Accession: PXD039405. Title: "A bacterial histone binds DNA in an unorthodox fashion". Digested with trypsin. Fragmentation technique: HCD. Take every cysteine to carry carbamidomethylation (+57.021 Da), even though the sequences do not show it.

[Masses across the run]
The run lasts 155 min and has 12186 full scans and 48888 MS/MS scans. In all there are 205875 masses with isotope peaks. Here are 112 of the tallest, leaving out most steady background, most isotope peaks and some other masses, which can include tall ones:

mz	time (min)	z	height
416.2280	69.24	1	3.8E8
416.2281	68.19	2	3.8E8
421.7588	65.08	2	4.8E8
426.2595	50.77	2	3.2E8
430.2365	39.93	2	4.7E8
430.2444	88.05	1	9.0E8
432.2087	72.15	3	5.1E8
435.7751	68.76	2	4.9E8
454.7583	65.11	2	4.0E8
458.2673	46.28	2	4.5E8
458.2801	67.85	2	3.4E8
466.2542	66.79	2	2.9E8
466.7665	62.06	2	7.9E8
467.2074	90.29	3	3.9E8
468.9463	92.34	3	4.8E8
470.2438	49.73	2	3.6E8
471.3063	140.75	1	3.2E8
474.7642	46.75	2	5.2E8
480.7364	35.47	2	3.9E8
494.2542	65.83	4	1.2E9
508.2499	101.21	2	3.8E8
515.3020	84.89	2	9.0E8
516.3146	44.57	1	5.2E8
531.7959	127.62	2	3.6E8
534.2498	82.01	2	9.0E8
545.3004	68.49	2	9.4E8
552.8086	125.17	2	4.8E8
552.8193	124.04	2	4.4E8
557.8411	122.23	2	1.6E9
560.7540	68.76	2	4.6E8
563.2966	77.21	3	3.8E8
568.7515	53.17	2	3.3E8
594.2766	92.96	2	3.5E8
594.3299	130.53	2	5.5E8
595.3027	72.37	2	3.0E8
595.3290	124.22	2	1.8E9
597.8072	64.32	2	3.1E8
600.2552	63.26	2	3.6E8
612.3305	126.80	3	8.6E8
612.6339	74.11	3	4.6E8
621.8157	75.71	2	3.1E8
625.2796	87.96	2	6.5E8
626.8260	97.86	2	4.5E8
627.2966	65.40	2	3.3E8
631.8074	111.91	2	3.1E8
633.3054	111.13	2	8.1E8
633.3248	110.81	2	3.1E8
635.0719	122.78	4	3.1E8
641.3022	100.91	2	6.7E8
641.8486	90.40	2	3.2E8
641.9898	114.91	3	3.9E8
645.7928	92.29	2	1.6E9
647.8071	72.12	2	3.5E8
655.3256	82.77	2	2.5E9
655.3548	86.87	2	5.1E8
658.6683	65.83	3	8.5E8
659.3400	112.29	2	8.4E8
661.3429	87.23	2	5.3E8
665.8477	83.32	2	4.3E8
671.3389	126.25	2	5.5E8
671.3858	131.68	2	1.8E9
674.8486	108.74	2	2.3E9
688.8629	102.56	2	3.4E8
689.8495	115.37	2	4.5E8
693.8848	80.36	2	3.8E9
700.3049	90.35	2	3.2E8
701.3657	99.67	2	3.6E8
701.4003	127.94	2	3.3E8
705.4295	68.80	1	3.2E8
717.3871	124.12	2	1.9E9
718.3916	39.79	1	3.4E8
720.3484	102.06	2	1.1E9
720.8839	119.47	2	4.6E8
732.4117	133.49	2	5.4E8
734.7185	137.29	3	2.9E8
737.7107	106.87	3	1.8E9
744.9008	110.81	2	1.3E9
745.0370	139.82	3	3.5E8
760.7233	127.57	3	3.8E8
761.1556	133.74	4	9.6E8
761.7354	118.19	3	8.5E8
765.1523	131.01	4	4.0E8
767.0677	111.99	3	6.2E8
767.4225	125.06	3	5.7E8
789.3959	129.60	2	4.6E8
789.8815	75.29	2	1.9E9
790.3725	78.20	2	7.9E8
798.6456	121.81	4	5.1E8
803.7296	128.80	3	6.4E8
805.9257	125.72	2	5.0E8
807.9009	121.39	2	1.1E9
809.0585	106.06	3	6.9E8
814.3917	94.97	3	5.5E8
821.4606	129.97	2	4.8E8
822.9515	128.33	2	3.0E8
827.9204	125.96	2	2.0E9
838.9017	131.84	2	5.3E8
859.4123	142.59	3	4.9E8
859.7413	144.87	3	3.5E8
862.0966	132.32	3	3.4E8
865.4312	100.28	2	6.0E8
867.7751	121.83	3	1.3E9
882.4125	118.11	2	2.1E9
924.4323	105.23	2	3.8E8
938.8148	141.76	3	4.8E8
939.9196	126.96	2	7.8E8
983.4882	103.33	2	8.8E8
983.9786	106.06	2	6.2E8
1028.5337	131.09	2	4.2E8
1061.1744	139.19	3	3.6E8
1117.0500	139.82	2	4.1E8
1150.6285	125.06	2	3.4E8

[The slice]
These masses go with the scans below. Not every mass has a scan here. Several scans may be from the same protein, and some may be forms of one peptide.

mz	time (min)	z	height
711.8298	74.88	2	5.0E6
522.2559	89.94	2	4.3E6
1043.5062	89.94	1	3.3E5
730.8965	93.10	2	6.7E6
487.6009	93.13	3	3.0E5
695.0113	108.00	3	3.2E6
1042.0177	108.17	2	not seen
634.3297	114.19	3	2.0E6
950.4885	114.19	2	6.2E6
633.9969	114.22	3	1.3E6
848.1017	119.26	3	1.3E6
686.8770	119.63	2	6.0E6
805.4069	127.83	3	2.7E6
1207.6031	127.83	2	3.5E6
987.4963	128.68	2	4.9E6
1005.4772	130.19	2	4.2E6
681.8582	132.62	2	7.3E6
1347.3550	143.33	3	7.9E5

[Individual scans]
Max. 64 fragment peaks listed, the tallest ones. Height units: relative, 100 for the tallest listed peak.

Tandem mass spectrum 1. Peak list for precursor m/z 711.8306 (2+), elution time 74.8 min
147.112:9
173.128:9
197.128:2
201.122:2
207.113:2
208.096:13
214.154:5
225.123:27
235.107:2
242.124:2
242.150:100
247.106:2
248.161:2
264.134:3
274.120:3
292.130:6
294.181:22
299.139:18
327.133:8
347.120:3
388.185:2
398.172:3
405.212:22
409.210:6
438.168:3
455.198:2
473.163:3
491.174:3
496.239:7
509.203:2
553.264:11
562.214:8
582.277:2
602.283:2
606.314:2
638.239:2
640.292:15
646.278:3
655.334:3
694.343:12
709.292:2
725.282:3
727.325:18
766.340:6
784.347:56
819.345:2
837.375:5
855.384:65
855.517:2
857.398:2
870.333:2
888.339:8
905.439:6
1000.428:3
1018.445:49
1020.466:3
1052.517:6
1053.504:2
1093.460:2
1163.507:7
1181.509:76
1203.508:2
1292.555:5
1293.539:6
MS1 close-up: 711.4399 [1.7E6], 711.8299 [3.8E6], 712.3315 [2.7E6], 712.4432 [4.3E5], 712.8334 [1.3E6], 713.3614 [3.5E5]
Ranked matches:
1) LQYYAGSSGSDFK, almost certain, 99%
Ion assignments: 147.11: y1, 207.11: internal-YA-CO, 214.15: a2, 225.12: b2-NH3, 235.11: internal-YA, 242.15: b2, 264.13: internal-QY-CO, 292.13: internal-QY, 294.18: y2, 299.14: internal-YY-CO, 327.13: internal-YY, 347.12: internal-SGSD, 388.19: b3-NH3, 398.17: internal-YYA, 405.21: b3, 409.21: y3, 496.24: y4, 553.26: y5, 640.29: y6, 646.28: y12-H2O++, 727.33: y7, 766.34: b7-NH3, 784.35: y8, 837.38: y9-H2O, 855.38: y9, 1000.43: y10-H2O, 1018.45: y10, 1163.51: y11-H2O, 1181.51: y11

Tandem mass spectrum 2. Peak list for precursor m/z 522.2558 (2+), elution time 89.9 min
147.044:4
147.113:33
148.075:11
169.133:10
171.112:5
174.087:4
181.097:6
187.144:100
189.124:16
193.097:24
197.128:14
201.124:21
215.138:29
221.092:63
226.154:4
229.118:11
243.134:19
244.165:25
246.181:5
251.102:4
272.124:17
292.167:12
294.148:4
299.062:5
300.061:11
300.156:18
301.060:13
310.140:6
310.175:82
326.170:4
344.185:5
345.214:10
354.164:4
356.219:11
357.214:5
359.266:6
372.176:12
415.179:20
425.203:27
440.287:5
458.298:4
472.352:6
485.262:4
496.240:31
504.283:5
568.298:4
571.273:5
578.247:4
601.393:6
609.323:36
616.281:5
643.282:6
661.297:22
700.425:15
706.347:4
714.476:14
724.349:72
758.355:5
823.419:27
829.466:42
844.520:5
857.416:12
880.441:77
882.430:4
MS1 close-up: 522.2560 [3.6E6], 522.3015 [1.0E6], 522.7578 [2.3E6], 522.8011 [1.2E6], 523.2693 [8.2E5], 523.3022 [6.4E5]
Ranked matches:
1) YGVDLADYK, almost certain, 99%
Ion assignments: 147.11: y1, 193.10: a2, 201.12: internal-DL-CO, 221.09: b2, 229.12: internal-DL, 272.12: internal-GVD, 292.17: a3, 300.16: internal-DLA, 310.18: y2, 354.16: y6-NH3++, 415.18: internal-DLAD, 425.20: y3, 496.24: y4, 609.32: y5, 724.35: y6, 823.42: y7, 880.44: y8
Likely also present: TIELEITPK, 2+, precursor 522.30. Ions: 215.14: b2, 244.17: y2, 345.21: y3, 458.30: y4, 700.43: y6, 829.47: y7

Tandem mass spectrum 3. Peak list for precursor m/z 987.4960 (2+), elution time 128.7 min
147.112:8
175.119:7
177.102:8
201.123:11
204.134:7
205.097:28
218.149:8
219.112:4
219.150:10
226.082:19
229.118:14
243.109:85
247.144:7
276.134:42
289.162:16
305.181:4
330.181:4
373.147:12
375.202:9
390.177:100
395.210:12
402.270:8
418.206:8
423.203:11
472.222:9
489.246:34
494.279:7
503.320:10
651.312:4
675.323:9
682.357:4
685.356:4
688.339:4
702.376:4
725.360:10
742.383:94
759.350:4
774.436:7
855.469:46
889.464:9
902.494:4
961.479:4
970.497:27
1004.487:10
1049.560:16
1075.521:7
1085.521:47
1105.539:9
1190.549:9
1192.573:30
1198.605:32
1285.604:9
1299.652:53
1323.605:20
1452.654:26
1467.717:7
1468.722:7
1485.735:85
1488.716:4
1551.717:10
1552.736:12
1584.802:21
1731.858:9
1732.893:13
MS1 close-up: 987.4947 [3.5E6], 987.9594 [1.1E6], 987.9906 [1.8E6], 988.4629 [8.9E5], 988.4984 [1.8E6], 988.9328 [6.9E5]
Ranked matches:
1) NQFVWTIDDIPAGVENR, highly likely, 90%
Ion assignments: 175.12: y1, 201.12: internal-ID-CO, 219.15: internal-FV-CO, 226.08: b2-NH3, 229.12: internal-ID, 243.11: b2, 247.14: internal-FV, 289.16: y2, 373.15: b3-NH3, 375.20: internal-QFV, 390.18: b3, 418.21: y3, 472.22: b4-NH3, 489.25: b4, 675.32: b5, 725.36: y7-NH3, 742.38: y7, 759.35: b6-NH3, 855.47: y8, 889.46: b7, 970.50: y9, 1004.49: b8, 1085.52: y10, 1198.61: y11, 1299.65: y12, 1467.72: y13-H2O, 1468.72: y13-H2O 13C, 1485.74: y13, 1584.80: y14, 1731.86: y15
Likely also present: GFAFVEMSTDDEAATAIAK, 2+, precursor 987.46. Ions: 147.11: y1, 205.10: b2, 218.15: y2, 276.13: b3, 402.27: y4, 423.20: b4, 503.32: y5, 651.31: b6, 774.44: y8, 1105.54: y11, 1192.57: y12, 1323.61: y13, 1452.65: y14, 1551.72: y15

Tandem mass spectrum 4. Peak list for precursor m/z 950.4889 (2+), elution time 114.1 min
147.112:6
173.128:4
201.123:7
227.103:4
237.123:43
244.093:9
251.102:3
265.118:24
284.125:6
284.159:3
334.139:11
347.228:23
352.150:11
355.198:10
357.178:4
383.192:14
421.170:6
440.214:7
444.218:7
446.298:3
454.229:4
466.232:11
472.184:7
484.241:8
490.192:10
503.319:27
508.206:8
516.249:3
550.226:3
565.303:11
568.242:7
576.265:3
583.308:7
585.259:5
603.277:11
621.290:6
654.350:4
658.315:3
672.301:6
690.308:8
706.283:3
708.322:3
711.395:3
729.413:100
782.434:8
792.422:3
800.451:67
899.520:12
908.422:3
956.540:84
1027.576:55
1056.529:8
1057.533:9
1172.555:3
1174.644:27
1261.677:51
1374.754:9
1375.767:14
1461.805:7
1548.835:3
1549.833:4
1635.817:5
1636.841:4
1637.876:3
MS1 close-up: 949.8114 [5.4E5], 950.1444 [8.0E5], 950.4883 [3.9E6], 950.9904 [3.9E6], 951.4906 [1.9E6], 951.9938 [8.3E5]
Ranked matches:
1) TYSSSLSFAGVAPEGVTVK, almost certain, 99%
Ion assignments: 147.11: y1, 173.13: internal-SL-CO, 201.12: internal-SL, 227.10: internal-PE, 237.12: a2, 251.10: internal-YS, 265.12: b2, 284.13: internal-PEG, 334.14: b3-H2O, 347.23: y3, 352.15: b3, 383.19: internal-PEGV, 421.17: b4-H2O, 446.30: y4, 484.24: internal-PEGVT, 503.32: y5, 508.21: b5-H2O, 583.31: internal-PEGVTV, 621.29: b6-H2O, 708.32: b7-H2O, 729.41: y7, 782.43: y8-H2O, 800.45: y8, 899.52: y9, 956.54: y10, 1027.58: y11, 1174.64: y12, 1261.68: y13, 1374.75: y14, 1375.77: y14 13C, 1461.81: y15, 1548.84: y16, 1549.83: y16 13C

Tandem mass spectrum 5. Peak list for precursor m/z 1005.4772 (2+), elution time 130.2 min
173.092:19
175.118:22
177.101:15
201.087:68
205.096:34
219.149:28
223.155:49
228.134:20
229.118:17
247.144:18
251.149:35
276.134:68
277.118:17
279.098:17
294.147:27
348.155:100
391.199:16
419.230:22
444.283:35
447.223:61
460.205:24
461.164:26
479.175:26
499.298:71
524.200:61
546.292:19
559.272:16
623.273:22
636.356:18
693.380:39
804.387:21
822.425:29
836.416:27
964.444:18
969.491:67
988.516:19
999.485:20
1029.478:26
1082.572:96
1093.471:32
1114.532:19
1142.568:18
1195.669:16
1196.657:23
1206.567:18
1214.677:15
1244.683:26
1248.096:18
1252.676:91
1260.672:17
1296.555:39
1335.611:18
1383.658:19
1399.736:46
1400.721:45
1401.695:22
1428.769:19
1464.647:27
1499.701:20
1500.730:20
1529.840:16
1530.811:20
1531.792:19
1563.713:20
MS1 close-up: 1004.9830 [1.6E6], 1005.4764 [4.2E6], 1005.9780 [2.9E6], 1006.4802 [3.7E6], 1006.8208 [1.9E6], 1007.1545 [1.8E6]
Ranked matches:
1) AEFVVEEIENNLVDDM(ox)K, almost certain, 99%
Ion assignments: 173.09: a2, 201.09: b2, 277.12: y2-NH3, 294.15: y2, 348.16: b3, 419.23: a4, 447.22: b4, 460.21: y4-CH4SO, 524.20: y4, 546.29: b5, 559.27: y5-CH4SO, 623.27: y5, 804.39: b7, 964.44: y8, 1029.48: y9-CH4SO, 1093.47: y9, 1142.57: y10-CH4SO, 1206.57: y10, 1335.61: y11, 1464.65: y12, 1563.71: y13

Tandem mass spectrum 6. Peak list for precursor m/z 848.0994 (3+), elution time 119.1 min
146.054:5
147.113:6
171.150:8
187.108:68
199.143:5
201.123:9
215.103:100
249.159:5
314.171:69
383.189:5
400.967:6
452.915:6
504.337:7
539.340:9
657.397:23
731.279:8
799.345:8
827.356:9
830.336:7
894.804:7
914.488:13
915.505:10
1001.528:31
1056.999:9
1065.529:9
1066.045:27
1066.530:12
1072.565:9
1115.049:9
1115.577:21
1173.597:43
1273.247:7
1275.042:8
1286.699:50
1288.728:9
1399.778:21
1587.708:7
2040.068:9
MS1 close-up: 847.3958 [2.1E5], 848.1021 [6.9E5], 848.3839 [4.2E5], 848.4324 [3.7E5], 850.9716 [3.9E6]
Ranked matches:
1) DVVVSDDGENLILTASGAEPVDAKK, highly likely, 90%
Ion assignments: 147.11: y1, 171.15: internal-VV-CO, 187.11: a2, 199.14: internal-VV, 215.10: b2, 314.17: b3, 657.40: y6, 914.49: y9, 1001.53: y10, 1057.00: y21-NH3++, 1065.53: y21++, 1072.57: y11, 1115.05: y22++, 1173.60: y12, 1286.70: y13, 1399.78: y14

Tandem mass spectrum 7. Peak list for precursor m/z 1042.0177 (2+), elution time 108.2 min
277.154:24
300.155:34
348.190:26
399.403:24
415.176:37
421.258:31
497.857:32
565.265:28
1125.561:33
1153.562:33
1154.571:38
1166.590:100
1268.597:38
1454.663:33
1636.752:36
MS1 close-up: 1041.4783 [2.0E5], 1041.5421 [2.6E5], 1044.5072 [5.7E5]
Ranked matches:
1) YLAVTADSHTFVAGNDVFR, highly likely, 90%
Ion assignments: 277.15: b2, 348.19: b3, 421.26: y3, 1125.56: y10, 1636.75: y15

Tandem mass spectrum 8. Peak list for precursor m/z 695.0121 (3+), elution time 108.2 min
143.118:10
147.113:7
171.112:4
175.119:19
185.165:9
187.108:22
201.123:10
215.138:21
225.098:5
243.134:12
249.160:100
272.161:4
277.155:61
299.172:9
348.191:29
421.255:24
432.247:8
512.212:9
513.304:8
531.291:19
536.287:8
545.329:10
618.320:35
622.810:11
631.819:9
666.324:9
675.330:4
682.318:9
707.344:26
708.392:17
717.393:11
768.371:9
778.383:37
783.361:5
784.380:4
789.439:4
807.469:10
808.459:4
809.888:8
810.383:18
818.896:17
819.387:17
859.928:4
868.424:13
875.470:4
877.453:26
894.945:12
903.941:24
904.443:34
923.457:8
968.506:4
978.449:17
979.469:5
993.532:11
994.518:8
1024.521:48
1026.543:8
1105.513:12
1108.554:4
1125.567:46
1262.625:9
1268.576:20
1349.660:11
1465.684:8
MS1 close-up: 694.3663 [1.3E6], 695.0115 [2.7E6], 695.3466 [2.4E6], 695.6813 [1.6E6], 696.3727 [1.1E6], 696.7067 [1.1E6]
Same neutral mass as scan 7, in a different charge state and at about the same time. Shared peaks include that scan's b2, b3, y3 and y10.
Ranked matches:
1) YLAVTADSHTFVAGNDVFR, almost certain, 99%
Ion assignments: 143.12: internal-AV-CO, 171.11: internal-AV, 175.12: y1, 201.12: internal-VT, 225.10: internal-SH, 249.16: a2, 272.16: internal-AVT, 277.16: b2, 348.19: b3, 421.26: y3, 536.29: y4, 622.81: y11-H2O++, 631.82: y11++, 666.32: y12-H2O++, 675.33: y12++, 707.34: y6, 768.37: y14++, 778.38: y7, 809.89: y15-H2O++, 810.38: y15-NH3++, 818.90: y15++, 868.42: y16++, 877.45: y8, 894.95: y17-H2O++, 903.94: y17++, 904.44: y17++ 13C, 1024.52: y9, 1125.57: y10, 1262.63: y11, 1349.66: y12
Likely also present: KGDVITLDGSTGEVYLGEVK, 3+, precursor 694.03. Ions: 147.11: y1, 432.25: y4, 513.30: b5, 545.33: y5, 708.39: y6, 993.53: y9

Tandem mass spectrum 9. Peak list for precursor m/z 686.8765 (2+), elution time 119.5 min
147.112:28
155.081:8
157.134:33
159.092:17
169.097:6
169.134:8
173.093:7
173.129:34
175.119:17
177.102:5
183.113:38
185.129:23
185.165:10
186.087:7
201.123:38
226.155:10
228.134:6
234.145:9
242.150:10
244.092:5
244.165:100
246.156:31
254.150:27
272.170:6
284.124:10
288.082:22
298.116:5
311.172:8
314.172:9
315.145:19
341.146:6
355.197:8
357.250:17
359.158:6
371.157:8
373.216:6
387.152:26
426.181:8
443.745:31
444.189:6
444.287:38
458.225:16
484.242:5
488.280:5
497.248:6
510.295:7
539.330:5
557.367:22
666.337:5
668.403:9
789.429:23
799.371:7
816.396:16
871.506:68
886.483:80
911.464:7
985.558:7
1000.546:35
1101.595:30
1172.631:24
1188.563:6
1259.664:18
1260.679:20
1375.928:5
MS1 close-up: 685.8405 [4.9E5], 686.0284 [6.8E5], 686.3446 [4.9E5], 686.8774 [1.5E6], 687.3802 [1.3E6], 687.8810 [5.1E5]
Ranked matches:
1) LSATEWQISLPK, almost certain, 99%
Ion assignments: 147.11: y1, 155.08: internal-AT-H2O, 159.09: imm. W, 173.09: internal-AT, 173.13: a2, 183.11: b2-H2O, 201.12: b2, 226.16: y2-H2O, 242.15: internal-QI, 244.17: y2, 254.15: b3-H2O, 315.15: internal-WQ, 355.20: b4-H2O, 357.25: y3, 426.18: internal-EWQ-H2O, 444.19: internal-EWQ, 444.29: y4, 484.24: b5-H2O, 557.37: y5, 668.40: y6-NH3, 799.37: b7-NH3, 816.40: b7, 871.51: y7, 911.46: b8-H2O, 1000.55: y8, 1101.60: y9, 1172.63: y10, 1259.66: y11

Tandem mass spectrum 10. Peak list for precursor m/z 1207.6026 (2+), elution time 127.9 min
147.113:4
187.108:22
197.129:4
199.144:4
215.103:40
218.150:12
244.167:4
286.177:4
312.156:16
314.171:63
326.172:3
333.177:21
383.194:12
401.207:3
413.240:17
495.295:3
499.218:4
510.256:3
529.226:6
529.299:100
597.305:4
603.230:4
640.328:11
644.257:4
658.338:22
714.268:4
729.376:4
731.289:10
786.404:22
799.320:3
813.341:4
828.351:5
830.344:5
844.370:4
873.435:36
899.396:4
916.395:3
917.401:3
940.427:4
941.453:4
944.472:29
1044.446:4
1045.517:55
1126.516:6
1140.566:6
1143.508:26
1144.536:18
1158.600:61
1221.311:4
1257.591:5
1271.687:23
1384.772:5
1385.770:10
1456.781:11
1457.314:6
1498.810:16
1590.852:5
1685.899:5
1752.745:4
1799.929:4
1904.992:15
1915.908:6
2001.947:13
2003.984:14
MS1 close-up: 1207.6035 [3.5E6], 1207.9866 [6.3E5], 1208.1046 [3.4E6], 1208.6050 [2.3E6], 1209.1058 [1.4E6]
Relative to scan 6, the neutral mass is about 128.09 Da lighter. Shared peaks include scan 6's b2, b3 and y1. Moved by the same mass: that scan's y6 to 529.30 (y5 here), y9 to 786.40 (y8 here), y10 to 873.44 (y9 here), y11 to 944.47 (y10 here), y12 to 1045.52 (y11 here).
Ranked matches:
1) DVVVSDDGENLILTASGAEPVDAK, almost certain, 99%
Ion assignments: 147.11: y1, 187.11: a2, 197.13: internal-PV, 199.14: internal-VV, 215.10: b2, 218.15: y2, 286.18: a3, 312.16: internal-PVD, 314.17: b3, 326.17: internal-EPV, 333.18: y3, 383.19: internal-PVDA, 413.24: b4, 529.30: y5, 640.33: y6-H2O, 658.34: y6, 729.38: y7, 786.40: y8, 873.44: y9, 916.40: b9, 917.40: b9 13C, 944.47: y10, 1045.52: y11, 1143.51: b11, 1158.60: y12, 1271.69: y13, 1384.77: y14, 1498.81: y15, 2001.95: y20

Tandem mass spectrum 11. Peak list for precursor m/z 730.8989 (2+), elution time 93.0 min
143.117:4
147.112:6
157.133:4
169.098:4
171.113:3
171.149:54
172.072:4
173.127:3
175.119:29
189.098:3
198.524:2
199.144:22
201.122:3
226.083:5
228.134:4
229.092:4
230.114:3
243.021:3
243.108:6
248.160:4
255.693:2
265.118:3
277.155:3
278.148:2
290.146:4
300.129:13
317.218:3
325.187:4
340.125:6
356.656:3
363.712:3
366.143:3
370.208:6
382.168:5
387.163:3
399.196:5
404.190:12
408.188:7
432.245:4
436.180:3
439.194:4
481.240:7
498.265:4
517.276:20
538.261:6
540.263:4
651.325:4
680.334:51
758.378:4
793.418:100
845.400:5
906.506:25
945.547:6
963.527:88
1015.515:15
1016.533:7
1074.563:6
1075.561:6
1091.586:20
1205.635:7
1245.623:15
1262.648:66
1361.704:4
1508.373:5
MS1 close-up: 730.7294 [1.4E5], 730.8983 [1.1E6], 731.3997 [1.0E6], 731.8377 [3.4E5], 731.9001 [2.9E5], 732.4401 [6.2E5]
Ranked matches:
1) VVGNQGIIYLNDR, almost certain, 99%
Ion assignments: 143.12: internal-GI-CO, 171.11: internal-GI, 171.15: a2, 172.07: internal-GN, 175.12: y1, 199.14: b2, 228.13: internal-LN, 243.11: internal-NQ, 277.16: internal-IY, 290.15: y2, 300.13: internal-GNQ, 370.21: b4, 387.16: y3-NH3, 399.20: internal-VGNQ, 404.19: y3, 481.24: b5-NH3, 498.27: b5, 517.28: y4, 538.26: b6-NH3, 680.33: y5, 793.42: y6, 906.51: y7, 963.53: y8, 1074.56: y9-NH3, 1075.56: y9-NH3 13C, 1091.59: y9, 1205.64: y10, 1245.62: y11-NH3, 1262.65: y11, 1361.70: y12

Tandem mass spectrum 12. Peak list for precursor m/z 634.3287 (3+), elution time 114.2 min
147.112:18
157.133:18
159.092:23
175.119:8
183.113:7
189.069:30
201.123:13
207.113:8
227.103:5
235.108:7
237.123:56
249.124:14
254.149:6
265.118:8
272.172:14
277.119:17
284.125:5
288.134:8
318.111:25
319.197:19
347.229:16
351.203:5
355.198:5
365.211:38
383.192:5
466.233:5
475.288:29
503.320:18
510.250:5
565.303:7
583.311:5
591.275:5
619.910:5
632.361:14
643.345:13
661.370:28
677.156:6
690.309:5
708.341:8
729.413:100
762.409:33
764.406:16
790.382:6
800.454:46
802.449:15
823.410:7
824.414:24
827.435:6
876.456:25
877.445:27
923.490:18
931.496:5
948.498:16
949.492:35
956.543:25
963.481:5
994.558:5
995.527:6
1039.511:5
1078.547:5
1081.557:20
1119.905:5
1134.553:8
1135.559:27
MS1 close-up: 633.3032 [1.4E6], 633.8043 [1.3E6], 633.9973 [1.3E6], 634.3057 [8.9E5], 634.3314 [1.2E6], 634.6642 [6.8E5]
Ranked matches:
1) TYSSSLSFAGVAPEGVTVK picked at isotope +1, highly likely, 90%
Ion assignments: 147.11: y1, 237.12: a2, 265.12: b2, 284.13: internal-PEG, 347.23: y3, 365.21: y7++, 383.19: internal-PEGV, 503.32: y5, 583.31: internal-PEGVTV, 632.36: y6, 729.41: y7, 800.45: y8, 956.54: y10

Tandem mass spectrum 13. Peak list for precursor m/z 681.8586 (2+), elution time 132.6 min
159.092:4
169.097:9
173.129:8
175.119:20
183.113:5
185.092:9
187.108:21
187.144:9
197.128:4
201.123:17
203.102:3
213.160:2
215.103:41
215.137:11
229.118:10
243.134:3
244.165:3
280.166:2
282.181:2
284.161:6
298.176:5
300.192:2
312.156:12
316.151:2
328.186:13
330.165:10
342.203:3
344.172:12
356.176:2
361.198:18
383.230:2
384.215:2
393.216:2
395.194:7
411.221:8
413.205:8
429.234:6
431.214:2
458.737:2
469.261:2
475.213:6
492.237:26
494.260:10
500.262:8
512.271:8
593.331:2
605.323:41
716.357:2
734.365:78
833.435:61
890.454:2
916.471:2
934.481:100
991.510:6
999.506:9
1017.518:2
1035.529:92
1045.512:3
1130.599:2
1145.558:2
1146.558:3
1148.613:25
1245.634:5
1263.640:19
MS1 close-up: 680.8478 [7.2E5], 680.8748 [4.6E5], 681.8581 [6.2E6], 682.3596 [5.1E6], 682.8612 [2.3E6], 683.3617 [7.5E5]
Ranked matches:
1) VDLTTVELMWR, almost certain, 99%
Ion assignments: 159.09: imm. W, 173.13: internal-TV-CO, 175.12: y1, 183.11: internal-TV-H2O, 185.09: internal-TT-H2O, 187.11: a2, 187.14: internal-LT-CO, 197.13: internal-LT-H2O, 201.12: internal-TV, 203.10: internal-TT, 215.10: b2, 215.14: internal-LT, 229.12: internal-DL, 243.13: internal-EL, 300.19: a3, 312.16: internal-DLT-H2O, 328.19: b3, 330.17: internal-DLT, 342.20: internal-VEL, 344.17: y2-NH3, 361.20: y2, 411.22: b4-H2O, 429.23: b4, 431.21: internal-LMW, 458.74: y7-H2O++, 475.21: y3-NH3, 492.24: y3, 512.27: b5-H2O, 605.32: y4, 716.36: y5-H2O, 734.37: y5, 833.44: y6, 916.47: y7-H2O, 934.48: y7, 1017.52: y8-H2O, 1035.53: y8, 1130.60: y9-H2O, 1148.61: y9, 1245.63: y10-H2O, 1263.64: y10

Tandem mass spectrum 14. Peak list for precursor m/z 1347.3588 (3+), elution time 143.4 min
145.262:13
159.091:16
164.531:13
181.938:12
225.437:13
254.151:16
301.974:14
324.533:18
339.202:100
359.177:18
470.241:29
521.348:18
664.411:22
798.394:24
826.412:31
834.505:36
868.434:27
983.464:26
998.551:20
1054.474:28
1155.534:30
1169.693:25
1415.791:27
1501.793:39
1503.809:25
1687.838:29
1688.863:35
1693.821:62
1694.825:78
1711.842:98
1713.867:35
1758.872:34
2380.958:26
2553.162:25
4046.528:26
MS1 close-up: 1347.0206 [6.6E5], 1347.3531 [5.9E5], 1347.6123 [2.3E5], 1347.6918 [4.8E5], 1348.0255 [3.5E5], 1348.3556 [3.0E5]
Ranked matches:
1) AHEGFNLVDATWGLTVPLQMVAGESSSATAYGLGAYIIK picked at isotope +2, highly likely, 90%
Ion assignments: 159.09: imm. W, 339.20: internal-PLQ, 359.18: internal-QMV, 470.24: internal-PLQM, 664.41: y6, 798.39: b15-NH3++, 834.51: y8, 868.43: b8, 983.46: b9, 1054.47: b10, 1155.53: b11, 1501.79: y15, 1687.84: y17, 1693.82: b16-H2O, 1694.83: b16-NH3, 1711.84: b16, 1758.87: y18

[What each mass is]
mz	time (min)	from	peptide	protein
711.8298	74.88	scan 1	LQYYAGSSGSDFK	Uncharacterized protein (Q6MKJ7)
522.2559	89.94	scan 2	YGVDLADYK	Uncharacterized protein (Q6MKJ7)
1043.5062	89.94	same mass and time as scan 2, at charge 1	YGVDLADYK	Uncharacterized protein (Q6MKJ7)
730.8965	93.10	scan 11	VVGNQGIIYLNDR	Uncharacterized protein (Q6MKJ7)
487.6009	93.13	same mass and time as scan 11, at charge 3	VVGNQGIIYLNDR	Uncharacterized protein (Q6MKJ7)
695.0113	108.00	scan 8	YLAVTADSHTFVAGNDVFR	Uncharacterized protein (Q6MKJ7)
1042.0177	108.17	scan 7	YLAVTADSHTFVAGNDVFR	Uncharacterized protein (Q6MKJ7)
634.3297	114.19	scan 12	TYSSSLSFAGVAPEGVTVK picked at isotope +1	Uncharacterized protein (Q6MKJ7)
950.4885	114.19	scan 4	TYSSSLSFAGVAPEGVTVK	Uncharacterized protein (Q6MKJ7)
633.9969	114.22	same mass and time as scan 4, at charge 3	TYSSSLSFAGVAPEGVTVK	Uncharacterized protein (Q6MKJ7)
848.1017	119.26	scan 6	DVVVSDDGENLILTASGAEPVDAKK	Uncharacterized protein (Q6MKJ7)
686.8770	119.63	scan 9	LSATEWQISLPK	Uncharacterized protein (Q6MKJ7)
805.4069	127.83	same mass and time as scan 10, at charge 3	DVVVSDDGENLILTASGAEPVDAK	Uncharacterized protein (Q6MKJ7)
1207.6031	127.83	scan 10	DVVVSDDGENLILTASGAEPVDAK	Uncharacterized protein (Q6MKJ7)
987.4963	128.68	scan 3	NQFVWTIDDIPAGVENR	Uncharacterized protein (Q6MKJ7)
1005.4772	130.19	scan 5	AEFVVEEIENNLVDDM(ox)K	Uncharacterized protein (Q6MKJ7)
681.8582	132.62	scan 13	VDLTTVELMWR	Uncharacterized protein (Q6MKJ7)
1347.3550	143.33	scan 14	AHEGFNLVDATWGLTVPLQMVAGESSSATAYGLGAYIIK picked at isotope +2	Uncharacterized protein (Q6MKJ7)

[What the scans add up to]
- Scans 1, 2, 3, 4, 5, 6, 7, 8, 9, 10, 11, 12, 13 and 14: 12 peptides of Uncharacterized protein (Bd2391, Q6MKJ7). These scans cover residues 136-152, 206-218, 247-271, 275-286, 328-346, 362-378, 380-398, 461-510, 527-539 and 562-570 of its 592 residues.